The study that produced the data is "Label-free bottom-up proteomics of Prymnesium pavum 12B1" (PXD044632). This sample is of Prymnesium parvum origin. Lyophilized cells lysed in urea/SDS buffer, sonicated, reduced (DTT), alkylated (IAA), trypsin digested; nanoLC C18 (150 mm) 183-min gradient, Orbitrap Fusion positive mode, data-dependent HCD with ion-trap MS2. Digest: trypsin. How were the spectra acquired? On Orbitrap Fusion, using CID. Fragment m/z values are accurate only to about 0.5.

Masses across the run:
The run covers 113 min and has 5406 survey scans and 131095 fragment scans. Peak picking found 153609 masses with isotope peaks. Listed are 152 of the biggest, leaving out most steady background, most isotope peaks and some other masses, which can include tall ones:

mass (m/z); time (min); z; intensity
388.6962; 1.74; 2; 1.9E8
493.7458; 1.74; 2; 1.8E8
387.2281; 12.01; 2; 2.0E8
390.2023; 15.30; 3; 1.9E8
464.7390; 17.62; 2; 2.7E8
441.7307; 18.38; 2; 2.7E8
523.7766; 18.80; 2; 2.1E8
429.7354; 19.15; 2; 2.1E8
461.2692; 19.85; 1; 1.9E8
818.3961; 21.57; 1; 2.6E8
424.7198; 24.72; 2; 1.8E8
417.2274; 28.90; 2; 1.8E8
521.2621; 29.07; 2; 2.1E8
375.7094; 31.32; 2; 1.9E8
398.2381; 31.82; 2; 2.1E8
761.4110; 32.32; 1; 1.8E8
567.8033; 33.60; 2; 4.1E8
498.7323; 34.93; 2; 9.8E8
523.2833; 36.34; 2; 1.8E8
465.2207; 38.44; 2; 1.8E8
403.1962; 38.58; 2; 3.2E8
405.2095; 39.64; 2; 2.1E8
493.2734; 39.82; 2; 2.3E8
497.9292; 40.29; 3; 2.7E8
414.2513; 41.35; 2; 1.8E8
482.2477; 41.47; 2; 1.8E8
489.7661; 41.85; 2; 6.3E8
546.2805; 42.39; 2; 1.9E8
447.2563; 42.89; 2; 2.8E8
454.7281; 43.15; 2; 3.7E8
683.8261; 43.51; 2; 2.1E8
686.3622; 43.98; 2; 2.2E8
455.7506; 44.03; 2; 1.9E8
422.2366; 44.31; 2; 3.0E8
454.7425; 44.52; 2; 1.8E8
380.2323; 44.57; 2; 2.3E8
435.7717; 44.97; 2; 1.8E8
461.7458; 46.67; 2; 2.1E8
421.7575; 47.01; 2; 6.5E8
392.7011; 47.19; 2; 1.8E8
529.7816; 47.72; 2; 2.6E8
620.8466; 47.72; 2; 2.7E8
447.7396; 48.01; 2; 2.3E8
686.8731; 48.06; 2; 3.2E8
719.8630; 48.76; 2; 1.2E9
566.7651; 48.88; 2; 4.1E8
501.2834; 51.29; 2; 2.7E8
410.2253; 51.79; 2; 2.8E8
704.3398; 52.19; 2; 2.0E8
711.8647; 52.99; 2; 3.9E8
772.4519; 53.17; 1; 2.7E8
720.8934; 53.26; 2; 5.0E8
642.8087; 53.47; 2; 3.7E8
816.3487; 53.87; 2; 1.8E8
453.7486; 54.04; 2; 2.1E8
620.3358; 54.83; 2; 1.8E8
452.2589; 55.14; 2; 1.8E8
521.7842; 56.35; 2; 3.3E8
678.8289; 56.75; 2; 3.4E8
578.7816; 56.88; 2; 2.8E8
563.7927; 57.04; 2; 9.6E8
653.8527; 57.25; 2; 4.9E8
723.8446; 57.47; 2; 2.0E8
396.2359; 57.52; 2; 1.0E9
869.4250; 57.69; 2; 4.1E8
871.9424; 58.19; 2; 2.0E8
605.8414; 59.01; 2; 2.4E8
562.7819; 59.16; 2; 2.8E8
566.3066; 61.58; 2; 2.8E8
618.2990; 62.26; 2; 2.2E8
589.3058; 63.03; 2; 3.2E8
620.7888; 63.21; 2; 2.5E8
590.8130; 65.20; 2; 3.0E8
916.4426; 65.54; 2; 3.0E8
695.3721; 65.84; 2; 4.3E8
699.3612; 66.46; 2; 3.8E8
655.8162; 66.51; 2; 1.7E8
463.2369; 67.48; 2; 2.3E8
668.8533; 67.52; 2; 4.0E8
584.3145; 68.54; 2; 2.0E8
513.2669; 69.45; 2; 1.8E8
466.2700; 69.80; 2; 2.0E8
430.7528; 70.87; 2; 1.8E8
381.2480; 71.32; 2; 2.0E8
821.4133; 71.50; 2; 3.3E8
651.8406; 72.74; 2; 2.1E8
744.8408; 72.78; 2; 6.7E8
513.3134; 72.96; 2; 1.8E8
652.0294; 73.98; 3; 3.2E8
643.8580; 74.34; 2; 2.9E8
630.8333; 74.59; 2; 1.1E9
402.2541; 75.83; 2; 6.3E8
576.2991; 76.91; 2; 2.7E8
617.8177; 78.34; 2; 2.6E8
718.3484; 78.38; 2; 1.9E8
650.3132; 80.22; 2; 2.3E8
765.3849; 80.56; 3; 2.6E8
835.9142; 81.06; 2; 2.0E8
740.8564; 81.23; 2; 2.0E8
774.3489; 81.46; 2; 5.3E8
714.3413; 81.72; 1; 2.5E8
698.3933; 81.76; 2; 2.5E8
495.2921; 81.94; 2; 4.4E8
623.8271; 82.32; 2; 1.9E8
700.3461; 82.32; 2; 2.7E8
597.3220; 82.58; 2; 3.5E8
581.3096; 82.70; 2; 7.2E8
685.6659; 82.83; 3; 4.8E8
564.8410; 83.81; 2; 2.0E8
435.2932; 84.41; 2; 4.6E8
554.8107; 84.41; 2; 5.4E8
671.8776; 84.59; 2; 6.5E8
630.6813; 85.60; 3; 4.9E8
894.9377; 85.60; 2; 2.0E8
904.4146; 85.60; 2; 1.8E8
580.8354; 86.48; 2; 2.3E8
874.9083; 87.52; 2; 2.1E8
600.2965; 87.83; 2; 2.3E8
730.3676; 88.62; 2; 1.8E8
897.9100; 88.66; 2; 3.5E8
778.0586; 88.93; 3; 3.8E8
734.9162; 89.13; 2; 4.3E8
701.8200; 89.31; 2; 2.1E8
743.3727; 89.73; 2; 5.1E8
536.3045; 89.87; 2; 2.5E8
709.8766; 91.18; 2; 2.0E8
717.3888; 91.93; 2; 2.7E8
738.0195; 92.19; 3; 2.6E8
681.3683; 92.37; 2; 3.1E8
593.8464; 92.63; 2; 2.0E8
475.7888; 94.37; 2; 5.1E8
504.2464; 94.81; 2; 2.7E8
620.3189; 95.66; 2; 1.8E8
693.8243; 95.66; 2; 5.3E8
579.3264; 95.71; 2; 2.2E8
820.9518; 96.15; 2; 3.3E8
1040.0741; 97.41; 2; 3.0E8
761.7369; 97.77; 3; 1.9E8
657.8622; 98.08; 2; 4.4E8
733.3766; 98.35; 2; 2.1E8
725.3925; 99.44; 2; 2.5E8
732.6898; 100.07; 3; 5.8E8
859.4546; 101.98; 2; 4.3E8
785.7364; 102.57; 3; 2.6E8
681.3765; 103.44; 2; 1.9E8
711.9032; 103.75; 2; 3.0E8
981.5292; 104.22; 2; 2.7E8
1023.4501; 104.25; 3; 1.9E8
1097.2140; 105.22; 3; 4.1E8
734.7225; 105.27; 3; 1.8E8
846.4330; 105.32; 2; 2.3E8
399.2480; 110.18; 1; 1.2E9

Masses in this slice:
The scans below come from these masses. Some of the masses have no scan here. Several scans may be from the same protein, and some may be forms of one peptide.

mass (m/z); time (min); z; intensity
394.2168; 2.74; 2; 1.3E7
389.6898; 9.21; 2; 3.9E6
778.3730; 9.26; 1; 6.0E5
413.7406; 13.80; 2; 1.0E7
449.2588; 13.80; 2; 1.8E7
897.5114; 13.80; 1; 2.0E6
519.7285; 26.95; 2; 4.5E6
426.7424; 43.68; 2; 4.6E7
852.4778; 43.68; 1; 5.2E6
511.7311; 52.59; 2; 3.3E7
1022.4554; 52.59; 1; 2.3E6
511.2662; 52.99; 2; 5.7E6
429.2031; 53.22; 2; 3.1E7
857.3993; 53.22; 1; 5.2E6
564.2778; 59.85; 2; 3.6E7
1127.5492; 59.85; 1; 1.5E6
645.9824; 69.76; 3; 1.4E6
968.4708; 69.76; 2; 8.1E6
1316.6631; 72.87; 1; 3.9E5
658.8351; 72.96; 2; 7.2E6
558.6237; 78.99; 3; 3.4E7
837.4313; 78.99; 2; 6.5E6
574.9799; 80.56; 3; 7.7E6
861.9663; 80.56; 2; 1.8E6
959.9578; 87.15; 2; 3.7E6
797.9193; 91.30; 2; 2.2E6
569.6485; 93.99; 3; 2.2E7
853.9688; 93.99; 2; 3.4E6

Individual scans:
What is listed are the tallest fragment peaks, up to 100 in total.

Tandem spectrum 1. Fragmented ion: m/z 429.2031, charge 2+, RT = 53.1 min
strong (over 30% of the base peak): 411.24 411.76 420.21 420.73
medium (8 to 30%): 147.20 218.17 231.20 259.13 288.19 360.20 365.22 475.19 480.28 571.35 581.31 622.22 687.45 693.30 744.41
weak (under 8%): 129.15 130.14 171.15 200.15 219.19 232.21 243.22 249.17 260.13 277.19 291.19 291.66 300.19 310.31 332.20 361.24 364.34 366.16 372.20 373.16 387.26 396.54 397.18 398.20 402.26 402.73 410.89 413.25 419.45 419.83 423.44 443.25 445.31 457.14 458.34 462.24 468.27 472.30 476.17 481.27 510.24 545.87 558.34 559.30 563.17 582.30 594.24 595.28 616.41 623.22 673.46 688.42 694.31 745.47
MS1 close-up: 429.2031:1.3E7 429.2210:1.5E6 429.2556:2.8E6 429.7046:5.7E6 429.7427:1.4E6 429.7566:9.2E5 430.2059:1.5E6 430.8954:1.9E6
Proposed peptide: EFTDFAK (very strong)
Source protein: Gfo/Idh/MocA-like oxidoreductase N-terminal domain-containing protein (AB1Y20_012097, A0AB34IR29)
Peak annotations: 130.14 y1-NH3; 147.20 y1; 218.17 y2; 259.13 b2-H2O; 277.19 b2; 291.19 y5++; 360.20 b3-H2O; 361.24 b3-H2O M+1; 365.22 y3; 366.16 y3 M+1; 420.21 precursor-H2O++; 475.19 b4-H2O; 476.17 b4-H2O M+1; 480.28 y4; 481.27 y4 M+1; 581.31 y5; 582.30 y5 M+1; 622.22 b5-H2O; 623.22 b5-H2O M+1; 693.30 b6-H2O; 694.31 b6-H2O M+1

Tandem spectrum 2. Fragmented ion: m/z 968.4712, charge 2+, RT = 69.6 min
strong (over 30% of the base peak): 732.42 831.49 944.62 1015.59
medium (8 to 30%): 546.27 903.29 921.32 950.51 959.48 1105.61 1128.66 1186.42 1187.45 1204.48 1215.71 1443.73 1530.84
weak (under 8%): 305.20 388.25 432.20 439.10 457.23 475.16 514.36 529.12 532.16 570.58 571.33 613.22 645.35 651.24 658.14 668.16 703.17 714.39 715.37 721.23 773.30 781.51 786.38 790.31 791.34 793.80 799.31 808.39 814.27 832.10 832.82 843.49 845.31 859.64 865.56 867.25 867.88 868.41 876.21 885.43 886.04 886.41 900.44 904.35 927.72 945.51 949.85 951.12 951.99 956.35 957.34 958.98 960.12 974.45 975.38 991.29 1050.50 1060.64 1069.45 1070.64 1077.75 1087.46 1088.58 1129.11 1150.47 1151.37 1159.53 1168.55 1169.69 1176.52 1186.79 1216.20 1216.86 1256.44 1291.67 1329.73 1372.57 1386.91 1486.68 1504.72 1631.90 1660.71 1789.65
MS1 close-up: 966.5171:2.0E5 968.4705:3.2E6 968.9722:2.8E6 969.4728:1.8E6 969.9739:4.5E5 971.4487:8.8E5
Proposed peptide: C[Carbamidomethyl]GSTSGGNSIAIVSVNGVEK (very strong)
Source protein: Gfo/Idh/MocA-like oxidoreductase N-terminal domain-containing protein (AB1Y20_012097, A0AB34IR29)
Peak annotations: 388.25 b4-H2O; 432.20 y4; 475.16 b5-H2O; 546.27 y5; 645.35 y6; 703.17 b8-H2O; 714.39 y7-H2O; 721.23 b8; 732.42 y7; 790.31 b9-H2O; 791.34 b9-NH3; 808.39 b9; 831.49 y8; 903.29 b10-H2O; 921.32 b10; 944.62 y9; 945.51 y9 M+1; 959.48 precursor-H2O++; 974.45 b11-H2O; 975.38 b11-NH3; 1015.59 y10; 1087.46 b12-H2O; 1088.58 b12-NH3; 1105.61 b12; 1128.66 y11; 1186.42 b13-H2O; 1187.45 b13-NH3; 1204.48 b13; 1215.71 y12; 1291.67 b14; 1329.73 y13; 1372.57 b15-H2O; 1386.91 y14; 1443.73 y15; 1486.68 b16-H2O; 1504.72 b16; 1530.84 y16; 1631.90 y17; 1660.71 b18

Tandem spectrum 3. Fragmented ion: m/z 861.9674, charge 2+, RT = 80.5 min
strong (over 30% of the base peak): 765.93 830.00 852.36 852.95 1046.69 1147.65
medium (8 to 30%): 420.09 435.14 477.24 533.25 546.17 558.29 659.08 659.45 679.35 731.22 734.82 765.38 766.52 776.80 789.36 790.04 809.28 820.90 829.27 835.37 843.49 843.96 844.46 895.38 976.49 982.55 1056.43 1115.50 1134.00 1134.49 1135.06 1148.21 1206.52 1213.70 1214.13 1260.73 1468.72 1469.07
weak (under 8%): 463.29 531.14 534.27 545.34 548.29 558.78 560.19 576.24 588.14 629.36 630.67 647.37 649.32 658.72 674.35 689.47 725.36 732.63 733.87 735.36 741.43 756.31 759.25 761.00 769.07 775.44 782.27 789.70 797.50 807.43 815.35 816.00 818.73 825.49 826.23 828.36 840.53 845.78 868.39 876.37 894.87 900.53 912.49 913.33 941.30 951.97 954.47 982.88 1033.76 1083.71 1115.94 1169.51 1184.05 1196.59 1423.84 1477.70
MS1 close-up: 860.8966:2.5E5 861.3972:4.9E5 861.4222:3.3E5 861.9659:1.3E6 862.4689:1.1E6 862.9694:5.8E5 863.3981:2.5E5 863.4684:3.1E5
Proposed peptide: VAEYLTPM[Oxidation]LTEALKK (very strong)
Source protein: Gfo/Idh/MocA-like oxidoreductase N-terminal domain-containing protein (AB1Y20_012097, A0AB34IR29)
Peak annotations: 435.14 a4; 463.29 b4; 548.29 a5; 558.29 b5-H2O; 576.24 b5; 649.32 a6; 659.45 b6-H2O; 689.47 y6; 756.31 b7-H2O; 852.95 precursor-H2O++; 1046.69 y9; 1147.65 y10; 1260.73 y11; 1423.84 y12

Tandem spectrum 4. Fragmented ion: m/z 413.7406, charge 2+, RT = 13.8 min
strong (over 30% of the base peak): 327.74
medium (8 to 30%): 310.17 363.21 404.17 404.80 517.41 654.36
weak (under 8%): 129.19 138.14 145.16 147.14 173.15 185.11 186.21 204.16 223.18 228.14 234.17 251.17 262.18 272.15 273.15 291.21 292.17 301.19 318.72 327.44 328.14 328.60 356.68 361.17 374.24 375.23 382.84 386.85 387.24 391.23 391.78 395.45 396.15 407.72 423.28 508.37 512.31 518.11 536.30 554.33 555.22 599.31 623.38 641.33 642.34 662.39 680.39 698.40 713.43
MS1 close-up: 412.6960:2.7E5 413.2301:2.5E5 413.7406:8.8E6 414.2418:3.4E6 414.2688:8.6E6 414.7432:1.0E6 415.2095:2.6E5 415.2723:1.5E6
Proposed peptide: TAHILSGK (very strong)
Source protein: Gfo/Idh/MocA-like oxidoreductase N-terminal domain-containing protein (AB1Y20_012097, A0AB34IR29)
Peak annotations: 129.19 y1-H2O; 145.16 a2; 173.15 b2; 291.21 y3; 310.17 b3; 327.74 y6++; 363.21 y7++; 387.24 y4-NH3; 404.17 y4; 404.80 precursor-H2O++; 423.28 b4; 517.41 y5; 536.30 b5; 623.38 b6; 654.36 y6; 680.39 b7

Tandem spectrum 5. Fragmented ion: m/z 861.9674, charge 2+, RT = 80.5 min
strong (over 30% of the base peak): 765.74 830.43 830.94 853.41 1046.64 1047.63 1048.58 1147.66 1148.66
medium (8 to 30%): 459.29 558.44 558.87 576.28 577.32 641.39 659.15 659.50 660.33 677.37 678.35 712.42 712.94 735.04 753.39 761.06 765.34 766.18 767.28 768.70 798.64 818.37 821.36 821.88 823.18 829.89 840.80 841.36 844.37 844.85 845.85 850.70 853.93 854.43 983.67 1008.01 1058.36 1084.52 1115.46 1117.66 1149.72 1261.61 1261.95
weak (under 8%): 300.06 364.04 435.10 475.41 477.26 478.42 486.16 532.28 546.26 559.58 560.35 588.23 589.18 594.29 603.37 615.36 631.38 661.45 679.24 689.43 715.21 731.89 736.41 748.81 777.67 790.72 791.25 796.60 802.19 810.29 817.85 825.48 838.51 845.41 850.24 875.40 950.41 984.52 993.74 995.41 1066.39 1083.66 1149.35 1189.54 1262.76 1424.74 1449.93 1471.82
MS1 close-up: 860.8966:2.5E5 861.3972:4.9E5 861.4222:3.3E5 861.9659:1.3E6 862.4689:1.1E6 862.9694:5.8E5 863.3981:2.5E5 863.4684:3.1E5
The same precursor as scan 3 and at about the same time. The peaks in common include that scan's b5, y6, y9 and y10.
Proposed peptide: VAEYLTPM[Oxidation]LTEALKK (very strong)
Source protein: Gfo/Idh/MocA-like oxidoreductase N-terminal domain-containing protein (AB1Y20_012097, A0AB34IR29)
Peak annotations: 300.06 b3; 435.10 a4; 459.29 y4; 475.41 y8++; 558.44 b5-H2O; 576.28 b5; 588.23 y5; 659.50 b6-H2O; 660.33 b6-H2O M+1; 677.37 b6; 689.43 y6; 712.42 y12++; 853.41 precursor-H2O++; 1046.64 y9; 1117.66 b10-H2O; 1147.66 y10

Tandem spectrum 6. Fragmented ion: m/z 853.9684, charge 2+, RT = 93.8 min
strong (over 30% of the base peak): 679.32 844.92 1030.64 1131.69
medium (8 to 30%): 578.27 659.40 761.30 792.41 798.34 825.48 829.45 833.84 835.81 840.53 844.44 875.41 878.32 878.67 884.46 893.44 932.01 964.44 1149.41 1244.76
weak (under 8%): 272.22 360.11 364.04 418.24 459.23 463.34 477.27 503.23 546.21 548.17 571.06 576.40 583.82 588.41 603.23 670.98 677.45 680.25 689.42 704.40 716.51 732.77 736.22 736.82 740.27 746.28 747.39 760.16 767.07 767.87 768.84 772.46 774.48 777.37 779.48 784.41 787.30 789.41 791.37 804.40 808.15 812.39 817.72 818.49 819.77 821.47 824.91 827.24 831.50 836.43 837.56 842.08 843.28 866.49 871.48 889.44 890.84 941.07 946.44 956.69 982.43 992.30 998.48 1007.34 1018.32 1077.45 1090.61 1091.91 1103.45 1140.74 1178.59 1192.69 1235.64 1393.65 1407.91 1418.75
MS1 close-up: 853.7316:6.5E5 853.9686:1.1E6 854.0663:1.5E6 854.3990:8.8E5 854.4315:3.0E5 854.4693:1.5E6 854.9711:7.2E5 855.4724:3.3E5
Compared with scan 3, the neutral mass is about 16.00 Da lighter. Shared peaks include that scan's b4, b5 and y6. Moved by the same mass: that scan's y9 to 1030.64, y10 to 1131.69, y11 to 1244.76, y12 to 1407.91.
Proposed peptide: VAEYLTPMLTEALKK (very strong)
Source protein: Gfo/Idh/MocA-like oxidoreductase N-terminal domain-containing protein (AB1Y20_012097, A0AB34IR29)
Peak annotations: 272.22 a3; 459.23 y4; 463.34 b4; 576.40 b5; 588.41 y5; 659.40 b6-H2O; 677.45 b6; 689.42 y6; 774.48 b7; 844.92 precursor-H2O++; 1030.64 y9; 1131.69 y10; 1244.76 y11; 1407.91 y12

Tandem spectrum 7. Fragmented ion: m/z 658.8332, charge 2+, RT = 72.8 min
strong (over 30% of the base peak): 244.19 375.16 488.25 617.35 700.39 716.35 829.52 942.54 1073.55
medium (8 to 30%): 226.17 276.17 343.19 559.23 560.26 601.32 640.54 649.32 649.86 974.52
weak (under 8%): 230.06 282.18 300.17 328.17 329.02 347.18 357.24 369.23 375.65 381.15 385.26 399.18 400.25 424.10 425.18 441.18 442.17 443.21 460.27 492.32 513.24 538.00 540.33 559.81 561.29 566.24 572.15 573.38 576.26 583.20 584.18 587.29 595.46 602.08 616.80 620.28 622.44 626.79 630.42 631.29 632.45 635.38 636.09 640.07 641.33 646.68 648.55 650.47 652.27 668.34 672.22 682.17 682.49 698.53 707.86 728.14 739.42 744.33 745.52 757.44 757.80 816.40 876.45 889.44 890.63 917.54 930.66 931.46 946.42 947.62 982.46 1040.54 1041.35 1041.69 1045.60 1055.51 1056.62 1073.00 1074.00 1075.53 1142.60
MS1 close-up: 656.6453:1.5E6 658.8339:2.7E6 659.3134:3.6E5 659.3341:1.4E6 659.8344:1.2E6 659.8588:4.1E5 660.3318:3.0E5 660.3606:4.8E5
Proposed peptide: C[Carbamidomethyl]DVILVGC[Carbamidomethyl]GVPK (very strong)
Source protein: Gfo/Idh/MocA-like oxidoreductase N-terminal domain-containing protein (AB1Y20_012097, A0AB34IR29)
Peak annotations: 226.17 y2-H2O; 244.19 y2; 276.17 b2; 343.19 y3; 347.18 a3; 357.24 b3-H2O; 375.16 b3; 400.25 y4; 460.27 a4; 488.25 b4; 560.26 y5; 561.29 y5 M+1; 573.38 a5; 601.32 b5; 617.35 y6; 649.86 precursor-H2O++; 700.39 b6; 716.35 y7; 739.42 b7-H2O; 757.44 b7; 829.52 y8; 917.54 b8; 942.54 y9; 974.52 b9; 1041.69 y10; 1055.51 b10-H2O; 1073.55 b10

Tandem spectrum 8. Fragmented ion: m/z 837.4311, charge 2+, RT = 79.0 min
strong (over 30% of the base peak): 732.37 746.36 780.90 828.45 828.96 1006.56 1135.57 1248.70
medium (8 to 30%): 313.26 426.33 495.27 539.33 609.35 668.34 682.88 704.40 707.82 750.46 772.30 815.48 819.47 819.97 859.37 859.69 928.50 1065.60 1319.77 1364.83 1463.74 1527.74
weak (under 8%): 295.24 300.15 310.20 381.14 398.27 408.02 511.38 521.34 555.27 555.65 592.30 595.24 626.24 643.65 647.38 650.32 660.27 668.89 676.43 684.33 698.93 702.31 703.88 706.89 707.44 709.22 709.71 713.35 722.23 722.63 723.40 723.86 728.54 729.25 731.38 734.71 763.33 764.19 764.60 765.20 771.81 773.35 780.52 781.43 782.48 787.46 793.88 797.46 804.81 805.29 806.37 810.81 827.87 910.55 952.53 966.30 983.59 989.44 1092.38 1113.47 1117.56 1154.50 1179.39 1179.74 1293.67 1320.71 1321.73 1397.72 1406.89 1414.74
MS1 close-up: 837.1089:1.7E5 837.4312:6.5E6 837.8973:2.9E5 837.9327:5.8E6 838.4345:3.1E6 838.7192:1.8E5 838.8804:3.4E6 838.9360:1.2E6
Proposed peptide: IPGSAIEFIHNNAYK (very strong)
Source protein: Gfo/Idh/MocA-like oxidoreductase N-terminal domain-containing protein (AB1Y20_012097, A0AB34IR29)
Peak annotations: 310.20 y2; 381.14 y3; 398.27 a5; 426.33 b5; 495.27 y4; 511.38 a6; 521.34 b6-H2O; 539.33 b6; 592.30 y5-NH3; 609.35 y5; 650.32 b7-H2O; 668.34 b7; 682.88 b13++; 703.88 y12++; 732.37 y13++; 746.36 y6; 780.90 y14++; 787.46 a8; 797.46 b8-H2O; 815.48 b8; 828.45 precursor-H2O++; 859.37 y7; 910.55 b9-H2O; 928.50 b9; 1006.56 y8; 1065.60 b10; 1117.56 y9-H2O; 1135.57 y9; 1179.74 b11; 1248.70 y10; 1293.67 b12; 1319.77 y11; 1320.71 y11 M+1; 1364.83 b13; 1463.74 y13; 1527.74 b14

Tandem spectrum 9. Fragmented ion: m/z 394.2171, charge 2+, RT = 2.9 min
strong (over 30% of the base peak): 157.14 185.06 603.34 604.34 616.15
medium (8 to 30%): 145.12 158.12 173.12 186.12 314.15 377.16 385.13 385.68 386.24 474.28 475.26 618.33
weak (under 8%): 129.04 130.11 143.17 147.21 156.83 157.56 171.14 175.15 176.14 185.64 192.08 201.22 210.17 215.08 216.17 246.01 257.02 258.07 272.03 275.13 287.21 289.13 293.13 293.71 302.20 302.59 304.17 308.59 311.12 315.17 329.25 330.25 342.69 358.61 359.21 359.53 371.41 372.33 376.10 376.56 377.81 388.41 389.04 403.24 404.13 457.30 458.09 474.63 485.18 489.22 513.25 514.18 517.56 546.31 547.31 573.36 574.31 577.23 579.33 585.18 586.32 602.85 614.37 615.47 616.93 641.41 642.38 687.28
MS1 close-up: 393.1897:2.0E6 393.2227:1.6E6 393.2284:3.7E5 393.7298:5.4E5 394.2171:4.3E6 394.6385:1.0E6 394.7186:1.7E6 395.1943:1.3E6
Proposed peptide: ALEAQQK (very strong)
Source protein: Gfo/Idh/MocA-like oxidoreductase N-terminal domain-containing protein (AB1Y20_012097, A0AB34IR29)
Peak annotations: 129.04 y1-H2O; 147.21 y1; 157.14 a2; 185.06 b2; 275.13 y2; 302.20 y5++; 314.15 b3; 403.24 y3; 474.28 y4; 586.32 y5-NH3; 603.34 y5; 641.41 b6

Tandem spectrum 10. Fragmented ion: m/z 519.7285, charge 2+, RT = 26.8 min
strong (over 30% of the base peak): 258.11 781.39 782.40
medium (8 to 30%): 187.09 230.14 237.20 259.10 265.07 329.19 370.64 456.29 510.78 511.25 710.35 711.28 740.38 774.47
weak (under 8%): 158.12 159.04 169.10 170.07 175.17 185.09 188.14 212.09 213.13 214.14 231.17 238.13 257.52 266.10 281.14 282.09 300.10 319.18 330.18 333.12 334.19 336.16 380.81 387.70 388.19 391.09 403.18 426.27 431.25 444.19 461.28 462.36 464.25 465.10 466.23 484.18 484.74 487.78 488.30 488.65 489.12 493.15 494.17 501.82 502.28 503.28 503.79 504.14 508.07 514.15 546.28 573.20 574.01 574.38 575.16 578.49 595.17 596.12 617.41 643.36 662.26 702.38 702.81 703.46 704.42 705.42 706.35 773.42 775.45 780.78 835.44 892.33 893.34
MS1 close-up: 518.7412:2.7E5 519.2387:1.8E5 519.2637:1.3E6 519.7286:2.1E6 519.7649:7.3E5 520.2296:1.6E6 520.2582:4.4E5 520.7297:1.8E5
Proposed peptide: AWADEM[Oxidation]TAK (very strong)
Source protein: Gfo/Idh/MocA-like oxidoreductase N-terminal domain-containing protein (AB1Y20_012097, A0AB34IR29)
Peak annotations: 159.04 immonium W; 230.14 a2; 258.11 b2; 319.18 y3; 329.19 b3; 426.27 b4-H2O; 444.19 b4; 466.23 y4; 510.78 precursor-H2O++; 595.17 y5; 596.12 y5 M+1; 702.38 b6-H2O; 710.35 y6; 711.28 y6 M+1; 781.39 y7; 782.40 y7 M+1

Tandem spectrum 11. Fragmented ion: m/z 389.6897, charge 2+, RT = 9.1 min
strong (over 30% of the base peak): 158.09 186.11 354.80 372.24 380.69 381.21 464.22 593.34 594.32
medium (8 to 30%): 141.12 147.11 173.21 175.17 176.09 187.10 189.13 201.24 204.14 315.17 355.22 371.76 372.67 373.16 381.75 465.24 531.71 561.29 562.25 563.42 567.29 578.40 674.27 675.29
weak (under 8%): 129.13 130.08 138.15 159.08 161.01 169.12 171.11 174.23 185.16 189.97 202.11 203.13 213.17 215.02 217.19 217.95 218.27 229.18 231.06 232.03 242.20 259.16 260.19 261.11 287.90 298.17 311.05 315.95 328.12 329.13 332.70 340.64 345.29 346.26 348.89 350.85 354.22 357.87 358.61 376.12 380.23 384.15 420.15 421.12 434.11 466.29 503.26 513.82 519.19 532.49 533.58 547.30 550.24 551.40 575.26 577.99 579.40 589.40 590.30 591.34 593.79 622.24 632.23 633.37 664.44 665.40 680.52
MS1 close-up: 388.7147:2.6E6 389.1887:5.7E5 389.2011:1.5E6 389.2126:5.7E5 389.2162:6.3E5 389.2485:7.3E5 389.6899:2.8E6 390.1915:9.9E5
Proposed peptide: NAEGM[Oxidation]LK (very strong)
Source protein: Gfo/Idh/MocA-like oxidoreductase N-terminal domain-containing protein (AB1Y20_012097, A0AB34IR29)
Peak annotations: 129.13 y1-H2O; 147.11 y1; 158.09 a2; 169.12 b2-NH3; 186.11 b2; 242.20 y2-H2O; 260.19 y2; 298.17 b3-NH3; 315.17 b3; 354.22 b4-H2O; 355.22 b4-NH3; 372.24 b4; 380.69 precursor-H2O++; 464.22 y4; 519.19 b5; 593.34 y5; 632.23 b6; 664.44 y6

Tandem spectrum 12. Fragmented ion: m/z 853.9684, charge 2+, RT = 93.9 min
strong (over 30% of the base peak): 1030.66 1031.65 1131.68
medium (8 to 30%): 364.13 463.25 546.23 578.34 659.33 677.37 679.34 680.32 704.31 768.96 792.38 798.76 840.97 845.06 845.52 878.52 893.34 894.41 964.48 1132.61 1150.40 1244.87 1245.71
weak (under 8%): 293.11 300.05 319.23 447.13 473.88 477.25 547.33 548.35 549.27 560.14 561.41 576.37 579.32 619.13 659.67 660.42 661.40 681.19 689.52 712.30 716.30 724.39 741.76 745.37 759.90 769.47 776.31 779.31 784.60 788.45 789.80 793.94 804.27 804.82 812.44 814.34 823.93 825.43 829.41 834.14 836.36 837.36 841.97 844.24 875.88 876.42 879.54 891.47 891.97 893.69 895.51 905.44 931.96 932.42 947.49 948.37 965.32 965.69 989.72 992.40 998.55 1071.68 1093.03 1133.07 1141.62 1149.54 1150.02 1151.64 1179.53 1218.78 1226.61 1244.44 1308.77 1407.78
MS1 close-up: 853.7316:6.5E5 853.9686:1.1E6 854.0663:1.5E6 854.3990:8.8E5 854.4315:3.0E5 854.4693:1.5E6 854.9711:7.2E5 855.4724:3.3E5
The same precursor as scan 6 and at about the same time. The peaks in common include scan 6's b4, b5, b6, y6, y9, y10, y11 and y12.
Proposed peptide: VAEYLTPMLTEALKK (very strong)
Source protein: Gfo/Idh/MocA-like oxidoreductase N-terminal domain-containing protein (AB1Y20_012097, A0AB34IR29)
Peak annotations: 300.05 b3; 463.25 b4; 548.35 a5; 576.37 b5; 659.33 b6-H2O; 677.37 b6; 689.52 y6; 704.31 y12++; 768.96 y13++; 784.60 y7-H2O; 845.06 precursor-H2O++; 905.44 b8; 1030.66 y9; 1031.65 y9 M+1; 1131.68 y10; 1132.61 y10 M+1; 1244.87 y11; 1407.78 y12

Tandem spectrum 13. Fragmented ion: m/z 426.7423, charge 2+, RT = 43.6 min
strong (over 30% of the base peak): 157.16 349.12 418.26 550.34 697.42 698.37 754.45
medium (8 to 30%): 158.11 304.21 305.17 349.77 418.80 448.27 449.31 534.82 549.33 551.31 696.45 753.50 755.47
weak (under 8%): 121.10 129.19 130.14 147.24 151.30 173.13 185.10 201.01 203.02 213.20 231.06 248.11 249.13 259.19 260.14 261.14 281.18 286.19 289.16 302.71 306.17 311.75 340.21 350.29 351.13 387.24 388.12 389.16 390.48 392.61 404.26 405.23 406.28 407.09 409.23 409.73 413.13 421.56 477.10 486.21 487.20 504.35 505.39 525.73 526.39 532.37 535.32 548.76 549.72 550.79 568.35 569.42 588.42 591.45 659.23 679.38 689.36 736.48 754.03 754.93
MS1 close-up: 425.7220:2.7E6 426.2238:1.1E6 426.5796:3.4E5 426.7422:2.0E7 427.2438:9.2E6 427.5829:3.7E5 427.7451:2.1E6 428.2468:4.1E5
Proposed peptide: VGFTVTTK (very strong)
Source protein: Gfo/Idh/MocA-like oxidoreductase N-terminal domain-containing protein (AB1Y20_012097, A0AB34IR29)
Peak annotations: 147.24 y1; 157.16 b2; 248.11 y2; 286.19 b3-H2O; 304.21 b3; 349.12 y3; 405.23 b4; 448.27 y4; 486.21 b5-H2O; 549.33 y5; 696.45 y6; 736.48 y7-NH3; 753.50 y7

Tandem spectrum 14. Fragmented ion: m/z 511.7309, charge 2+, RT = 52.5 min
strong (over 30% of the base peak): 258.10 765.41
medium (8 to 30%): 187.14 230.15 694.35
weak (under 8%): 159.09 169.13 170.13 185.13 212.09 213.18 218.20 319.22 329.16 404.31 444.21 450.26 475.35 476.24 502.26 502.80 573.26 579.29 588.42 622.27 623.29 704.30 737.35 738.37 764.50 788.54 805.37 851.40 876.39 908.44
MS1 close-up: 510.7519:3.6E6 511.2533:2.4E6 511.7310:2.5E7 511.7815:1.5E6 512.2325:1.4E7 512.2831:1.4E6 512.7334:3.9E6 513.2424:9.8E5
Against scan 10, this peptide measures about 16.00 Da lighter. Shared peaks include that scan's b2, b3, b4 and y3. Moved by the same mass: that scan's y4 to 450.26, y5 to 579.29, y6 to 694.35, y7 to 765.41.
Proposed peptide: AWADEMTAK (very strong)
Source protein: Gfo/Idh/MocA-like oxidoreductase N-terminal domain-containing protein (AB1Y20_012097, A0AB34IR29)
Peak annotations: 159.09 immonium W; 218.20 y2; 230.15 a2; 258.10 b2; 319.22 y3; 329.16 b3; 444.21 b4; 450.26 y4; 476.24 y8++; 502.80 precursor-H2O++; 573.26 b5; 579.29 y5; 694.35 y6; 704.30 b6; 765.41 y7; 805.37 b7; 876.39 b8

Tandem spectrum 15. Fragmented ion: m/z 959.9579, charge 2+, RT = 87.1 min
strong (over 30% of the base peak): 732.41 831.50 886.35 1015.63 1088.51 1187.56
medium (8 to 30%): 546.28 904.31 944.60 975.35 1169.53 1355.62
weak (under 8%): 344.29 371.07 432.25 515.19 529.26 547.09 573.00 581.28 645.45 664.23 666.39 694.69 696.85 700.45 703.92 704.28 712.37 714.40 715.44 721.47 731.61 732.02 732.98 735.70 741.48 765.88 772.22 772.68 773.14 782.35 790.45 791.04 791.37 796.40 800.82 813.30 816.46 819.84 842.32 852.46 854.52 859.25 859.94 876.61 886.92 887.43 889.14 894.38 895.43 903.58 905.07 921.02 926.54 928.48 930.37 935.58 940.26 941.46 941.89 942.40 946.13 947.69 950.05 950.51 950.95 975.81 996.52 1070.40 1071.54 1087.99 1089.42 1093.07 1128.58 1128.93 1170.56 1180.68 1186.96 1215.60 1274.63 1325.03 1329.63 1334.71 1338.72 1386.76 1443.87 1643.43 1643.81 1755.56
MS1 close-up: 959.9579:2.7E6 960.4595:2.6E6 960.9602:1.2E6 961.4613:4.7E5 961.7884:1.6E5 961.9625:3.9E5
Relative to scan 2, the neutral mass is about 17.03 Da lighter. Recurring here: that scan's y5, y6, y7, y8, y9, y10, y14 and y15. Shifted by that mass: scan 2's b8 to 704.28, b9 to 791.37, b10 to 904.31, b12 to 1088.51, b13 to 1187.56.
Proposed peptide: C[Pyro-carbamidomethyl]GSTSGGNSIAIVSVNGVEK (moderate)
Source protein: Gfo/Idh/MocA-like oxidoreductase N-terminal domain-containing protein (AB1Y20_012097, A0AB34IR29), if the peptide is right
Peak annotations: 371.07 b4-H2O; 432.25 y4; 515.19 b6-H2O; 529.26 y5-NH3; 546.28 y5; 547.09 y5 M+1; 645.45 y6; 704.28 b8; 715.44 y7-NH3; 732.41 y7; 791.37 b9; 816.46 y17++; 831.50 y8; 886.35 b10-H2O; 904.31 b10; 926.54 y9-H2O; 944.60 y9; 950.95 precursor-H2O++; 975.35 b11; 1015.63 y10; 1070.40 b12-H2O; 1088.51 b12; 1089.42 b12 M+1; 1169.53 b13-H2O; 1187.56 b13; 1274.63 b14; 1355.62 b15-H2O; 1386.76 y14; 1443.87 y15; 1643.81 b18

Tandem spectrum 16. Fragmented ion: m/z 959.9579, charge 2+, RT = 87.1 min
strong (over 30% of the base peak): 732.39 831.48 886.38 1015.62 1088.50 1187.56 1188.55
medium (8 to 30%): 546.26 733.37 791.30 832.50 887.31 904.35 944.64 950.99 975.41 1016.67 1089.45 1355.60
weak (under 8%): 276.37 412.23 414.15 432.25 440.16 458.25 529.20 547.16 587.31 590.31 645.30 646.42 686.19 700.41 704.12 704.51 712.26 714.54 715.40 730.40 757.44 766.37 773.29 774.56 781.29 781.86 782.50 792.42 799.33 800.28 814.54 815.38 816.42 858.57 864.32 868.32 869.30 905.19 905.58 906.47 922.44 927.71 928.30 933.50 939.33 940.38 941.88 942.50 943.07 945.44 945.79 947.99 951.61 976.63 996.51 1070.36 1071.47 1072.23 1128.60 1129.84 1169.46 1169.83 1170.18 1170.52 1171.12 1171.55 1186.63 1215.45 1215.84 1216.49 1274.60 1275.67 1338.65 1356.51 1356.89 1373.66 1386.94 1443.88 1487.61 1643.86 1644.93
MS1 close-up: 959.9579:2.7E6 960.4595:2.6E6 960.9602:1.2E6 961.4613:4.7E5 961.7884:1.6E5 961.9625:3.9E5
Relative to scan 2, this peptide measures about 17.03 Da lighter. Recurring here: scan 2's y5, y6, y7, y8, y9, y10, y11 and y12. Shifted by that mass: that scan's b8 to 704.12, b9 to 791.30, b10 to 904.35, b12 to 1088.50, b13 to 1187.56.
Proposed peptide: C[Pyro-carbamidomethyl]GSTSGGNSIAIVSVNGVEK (moderate)
Source protein: Gfo/Idh/MocA-like oxidoreductase N-terminal domain-containing protein (AB1Y20_012097, A0AB34IR29), if the peptide is right
Peak annotations: 276.37 y2; 432.25 y4; 458.25 b5-H2O; 529.20 y5-NH3; 546.26 y5; 547.16 y5 M+1; 645.30 y6; 646.42 y6 M+1; 704.12 b8; 715.40 y7-NH3; 732.39 y7; 733.37 y7 M+1; 773.29 b9-H2O; 791.30 b9; 792.42 b9 M+1; 816.42 y17++; 831.48 y8; 832.50 y8 M+1; 886.38 b10-H2O; 904.35 b10; 905.19 b10 M+1; 944.64 y9; 950.99 precursor-H2O++; 975.41 b11; 1015.62 y10; 1016.67 y10 M+1; 1071.47 b12-NH3; 1088.50 b12; 1089.45 b12 M+1; 1128.60 y11; 1169.46 b13-H2O; 1170.52 b13-NH3; 1187.56 b13; 1188.55 b13 M+1; 1215.84 y12; 1274.60 b14; 1275.67 b14 M+1; 1355.60 b15-H2O; 1356.51 b15-H2O M+1; 1373.66 b15; 1487.61 b16; 1643.86 b18; 1644.93 b18 M+1

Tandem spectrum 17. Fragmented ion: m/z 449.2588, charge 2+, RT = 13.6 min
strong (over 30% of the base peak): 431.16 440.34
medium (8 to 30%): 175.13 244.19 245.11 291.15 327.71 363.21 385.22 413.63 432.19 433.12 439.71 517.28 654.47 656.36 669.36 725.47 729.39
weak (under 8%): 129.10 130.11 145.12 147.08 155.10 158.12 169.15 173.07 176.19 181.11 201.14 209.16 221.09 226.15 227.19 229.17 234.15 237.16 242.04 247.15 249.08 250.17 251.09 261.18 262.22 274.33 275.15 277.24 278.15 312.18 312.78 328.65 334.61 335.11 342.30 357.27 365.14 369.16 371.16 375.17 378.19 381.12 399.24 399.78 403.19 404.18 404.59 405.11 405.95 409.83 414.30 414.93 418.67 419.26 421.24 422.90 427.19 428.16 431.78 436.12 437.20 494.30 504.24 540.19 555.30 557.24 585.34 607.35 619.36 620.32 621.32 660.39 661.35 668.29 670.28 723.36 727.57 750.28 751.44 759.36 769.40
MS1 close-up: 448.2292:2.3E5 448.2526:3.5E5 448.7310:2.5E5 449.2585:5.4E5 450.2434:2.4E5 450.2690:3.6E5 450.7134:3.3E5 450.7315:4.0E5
Against scan 4, this peptide measures about 71.04 Da heavier. The two peak together, so the shorter may have broken off the longer in the ion source. The peaks in common include scan 4's y3, y5, y6 and y6++. Shifted by that mass: that scan's b2 to 244.19 (b3 here), b4 to 494.30 (b5 here), b5 to 607.35 (b6 here), b7 to 751.44 (b8 here).
Proposed peptide: ATAHILSGK (very strong)
Source protein: Gfo/Idh/MocA-like oxidoreductase N-terminal domain-containing protein (AB1Y20_012097, A0AB34IR29)
Peak annotations: 129.10 y1-H2O; 145.12 a2; 147.08 y1; 155.10 b2-H2O; 173.07 b2; 226.15 b3-H2O; 244.19 b3; 291.15 y3; 327.71 y6++; 363.21 b4-H2O or y7++; 440.34 precursor-H2O++; 494.30 b5; 517.28 y5; 607.35 b6; 654.47 y6; 725.47 y7; 751.44 b8

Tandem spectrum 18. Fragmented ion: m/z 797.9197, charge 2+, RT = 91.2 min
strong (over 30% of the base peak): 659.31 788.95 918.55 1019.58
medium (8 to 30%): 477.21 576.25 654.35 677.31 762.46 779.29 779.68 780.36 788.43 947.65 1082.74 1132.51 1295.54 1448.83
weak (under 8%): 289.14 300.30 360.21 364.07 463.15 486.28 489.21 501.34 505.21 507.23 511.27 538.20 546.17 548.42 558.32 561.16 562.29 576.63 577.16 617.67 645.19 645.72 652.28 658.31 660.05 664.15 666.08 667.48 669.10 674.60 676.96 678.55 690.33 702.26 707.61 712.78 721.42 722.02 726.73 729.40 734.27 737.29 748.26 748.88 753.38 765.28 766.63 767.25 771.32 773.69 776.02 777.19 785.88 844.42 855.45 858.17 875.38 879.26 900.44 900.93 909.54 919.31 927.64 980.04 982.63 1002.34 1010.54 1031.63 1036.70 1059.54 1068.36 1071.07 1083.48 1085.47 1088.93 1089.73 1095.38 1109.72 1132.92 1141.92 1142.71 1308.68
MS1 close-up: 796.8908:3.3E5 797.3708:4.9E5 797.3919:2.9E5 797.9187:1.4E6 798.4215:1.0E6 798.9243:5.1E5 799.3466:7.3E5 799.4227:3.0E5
Relative to scan 3, the neutral mass is about 128.10 Da lighter. Shared peaks include that scan's b4 and b5. Moved by the same mass: scan 3's y9 to 918.55 (y8 here), y10 to 1019.58 (y9 here), y11 to 1132.51 (y10 here), y12 to 1295.54 (y11 here).
Proposed peptide: VAEYLTPM[Oxidation]LTEALK (very strong)
Source protein: Gfo/Idh/MocA-like oxidoreductase N-terminal domain-containing protein (AB1Y20_012097, A0AB34IR29)
Peak annotations: 300.30 b3; 463.15 b4; 558.32 b5-H2O; 576.25 b5; 659.31 b6-H2O; 674.60 y6; 677.31 b6; 788.95 precursor-H2O++; 900.44 y8-H2O; 918.55 y8; 1019.58 y9; 1132.51 y10; 1295.54 y11; 1448.83 b13

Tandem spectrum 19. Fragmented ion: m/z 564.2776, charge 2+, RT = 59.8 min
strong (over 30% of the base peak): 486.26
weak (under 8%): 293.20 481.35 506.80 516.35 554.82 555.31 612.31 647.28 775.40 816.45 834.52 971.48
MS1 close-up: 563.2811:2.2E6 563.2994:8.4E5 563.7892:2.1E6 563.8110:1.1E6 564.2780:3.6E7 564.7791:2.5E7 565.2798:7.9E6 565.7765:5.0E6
Proposed peptide: GVPVYMGYNK (strong)
Source protein: Gfo/Idh/MocA-like oxidoreductase N-terminal domain-containing protein (AB1Y20_012097, A0AB34IR29)
Peak annotations: 481.35 y4; 486.26 y8++; 516.35 b5; 555.31 precursor-H2O++; 647.28 b6; 775.40 y6; 971.48 y8

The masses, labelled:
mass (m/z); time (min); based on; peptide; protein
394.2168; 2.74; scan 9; ALEAQQK; Gfo/Idh/MocA-like oxidoreductase N-terminal domain-containing protein (A0AB34IR29)
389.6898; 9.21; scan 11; NAEGM[Oxidation]LK; Gfo/Idh/MocA-like oxidoreductase N-terminal domain-containing protein (A0AB34IR29)
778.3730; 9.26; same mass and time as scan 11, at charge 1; NAEGM[Oxidation]LK; Gfo/Idh/MocA-like oxidoreductase N-terminal domain-containing protein (A0AB34IR29)
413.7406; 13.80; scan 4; TAHILSGK; Gfo/Idh/MocA-like oxidoreductase N-terminal domain-containing protein (A0AB34IR29)
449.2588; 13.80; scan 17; ATAHILSGK; Gfo/Idh/MocA-like oxidoreductase N-terminal domain-containing protein (A0AB34IR29)
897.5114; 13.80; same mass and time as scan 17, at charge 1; ATAHILSGK; Gfo/Idh/MocA-like oxidoreductase N-terminal domain-containing protein (A0AB34IR29)
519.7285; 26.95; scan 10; AWADEM[Oxidation]TAK; Gfo/Idh/MocA-like oxidoreductase N-terminal domain-containing protein (A0AB34IR29)
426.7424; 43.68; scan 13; VGFTVTTK; Gfo/Idh/MocA-like oxidoreductase N-terminal domain-containing protein (A0AB34IR29)
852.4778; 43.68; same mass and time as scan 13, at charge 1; VGFTVTTK; Gfo/Idh/MocA-like oxidoreductase N-terminal domain-containing protein (A0AB34IR29)
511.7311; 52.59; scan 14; AWADEMTAK; Gfo/Idh/MocA-like oxidoreductase N-terminal domain-containing protein (A0AB34IR29)
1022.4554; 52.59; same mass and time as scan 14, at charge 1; AWADEMTAK; Gfo/Idh/MocA-like oxidoreductase N-terminal domain-containing protein (A0AB34IR29)
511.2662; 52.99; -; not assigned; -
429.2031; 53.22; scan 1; EFTDFAK; Gfo/Idh/MocA-like oxidoreductase N-terminal domain-containing protein (A0AB34IR29)
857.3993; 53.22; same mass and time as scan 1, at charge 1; EFTDFAK; Gfo/Idh/MocA-like oxidoreductase N-terminal domain-containing protein (A0AB34IR29)
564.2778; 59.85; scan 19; GVPVYMGYNK; Gfo/Idh/MocA-like oxidoreductase N-terminal domain-containing protein (A0AB34IR29)
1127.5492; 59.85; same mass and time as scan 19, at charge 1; GVPVYMGYNK; Gfo/Idh/MocA-like oxidoreductase N-terminal domain-containing protein (A0AB34IR29)
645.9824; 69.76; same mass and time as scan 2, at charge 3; C[Carbamidomethyl]GSTSGGNSIAIVSVNGVEK; Gfo/Idh/MocA-like oxidoreductase N-terminal domain-containing protein (A0AB34IR29)
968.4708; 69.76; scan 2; C[Carbamidomethyl]GSTSGGNSIAIVSVNGVEK; Gfo/Idh/MocA-like oxidoreductase N-terminal domain-containing protein (A0AB34IR29)
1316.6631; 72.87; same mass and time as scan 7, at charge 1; C[Carbamidomethyl]DVILVGC[Carbamidomethyl]GVPK; Gfo/Idh/MocA-like oxidoreductase N-terminal domain-containing protein (A0AB34IR29)
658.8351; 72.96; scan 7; C[Carbamidomethyl]DVILVGC[Carbamidomethyl]GVPK; Gfo/Idh/MocA-like oxidoreductase N-terminal domain-containing protein (A0AB34IR29)
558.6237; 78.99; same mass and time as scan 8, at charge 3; IPGSAIEFIHNNAYK; Gfo/Idh/MocA-like oxidoreductase N-terminal domain-containing protein (A0AB34IR29)
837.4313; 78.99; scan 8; IPGSAIEFIHNNAYK; Gfo/Idh/MocA-like oxidoreductase N-terminal domain-containing protein (A0AB34IR29)
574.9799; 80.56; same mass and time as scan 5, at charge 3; VAEYLTPM[Oxidation]LTEALKK; Gfo/Idh/MocA-like oxidoreductase N-terminal domain-containing protein (A0AB34IR29)
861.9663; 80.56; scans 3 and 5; VAEYLTPM[Oxidation]LTEALKK; Gfo/Idh/MocA-like oxidoreductase N-terminal domain-containing protein (A0AB34IR29)
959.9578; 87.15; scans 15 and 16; C[Pyro-carbamidomethyl]GSTSGGNSIAIVSVNGVEK (uncertain); Gfo/Idh/MocA-like oxidoreductase N-terminal domain-containing protein (A0AB34IR29), if the peptide is right
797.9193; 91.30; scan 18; VAEYLTPM[Oxidation]LTEALK; Gfo/Idh/MocA-like oxidoreductase N-terminal domain-containing protein (A0AB34IR29)
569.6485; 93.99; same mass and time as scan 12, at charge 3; VAEYLTPMLTEALKK; Gfo/Idh/MocA-like oxidoreductase N-terminal domain-containing protein (A0AB34IR29)
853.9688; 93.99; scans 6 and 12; VAEYLTPMLTEALKK; Gfo/Idh/MocA-like oxidoreductase N-terminal domain-containing protein (A0AB34IR29)

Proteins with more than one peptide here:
- Scans 1, 2, 3, 4, 5, 6, 7, 8, 9, 10, 11, 12, 13, 14, 17, 18 and 19: 13 peptides of Gfo/Idh/MocA-like oxidoreductase N-terminal domain-containing protein (AB1Y20_012097, A0AB34IR29). These scans cover residues 67-78, 122-130, 198-207, 216-237, 248-254, 297-311, 323-342, 384-392 and 411-425 of its 425 residues. Scans 15 and 16 may belong here too.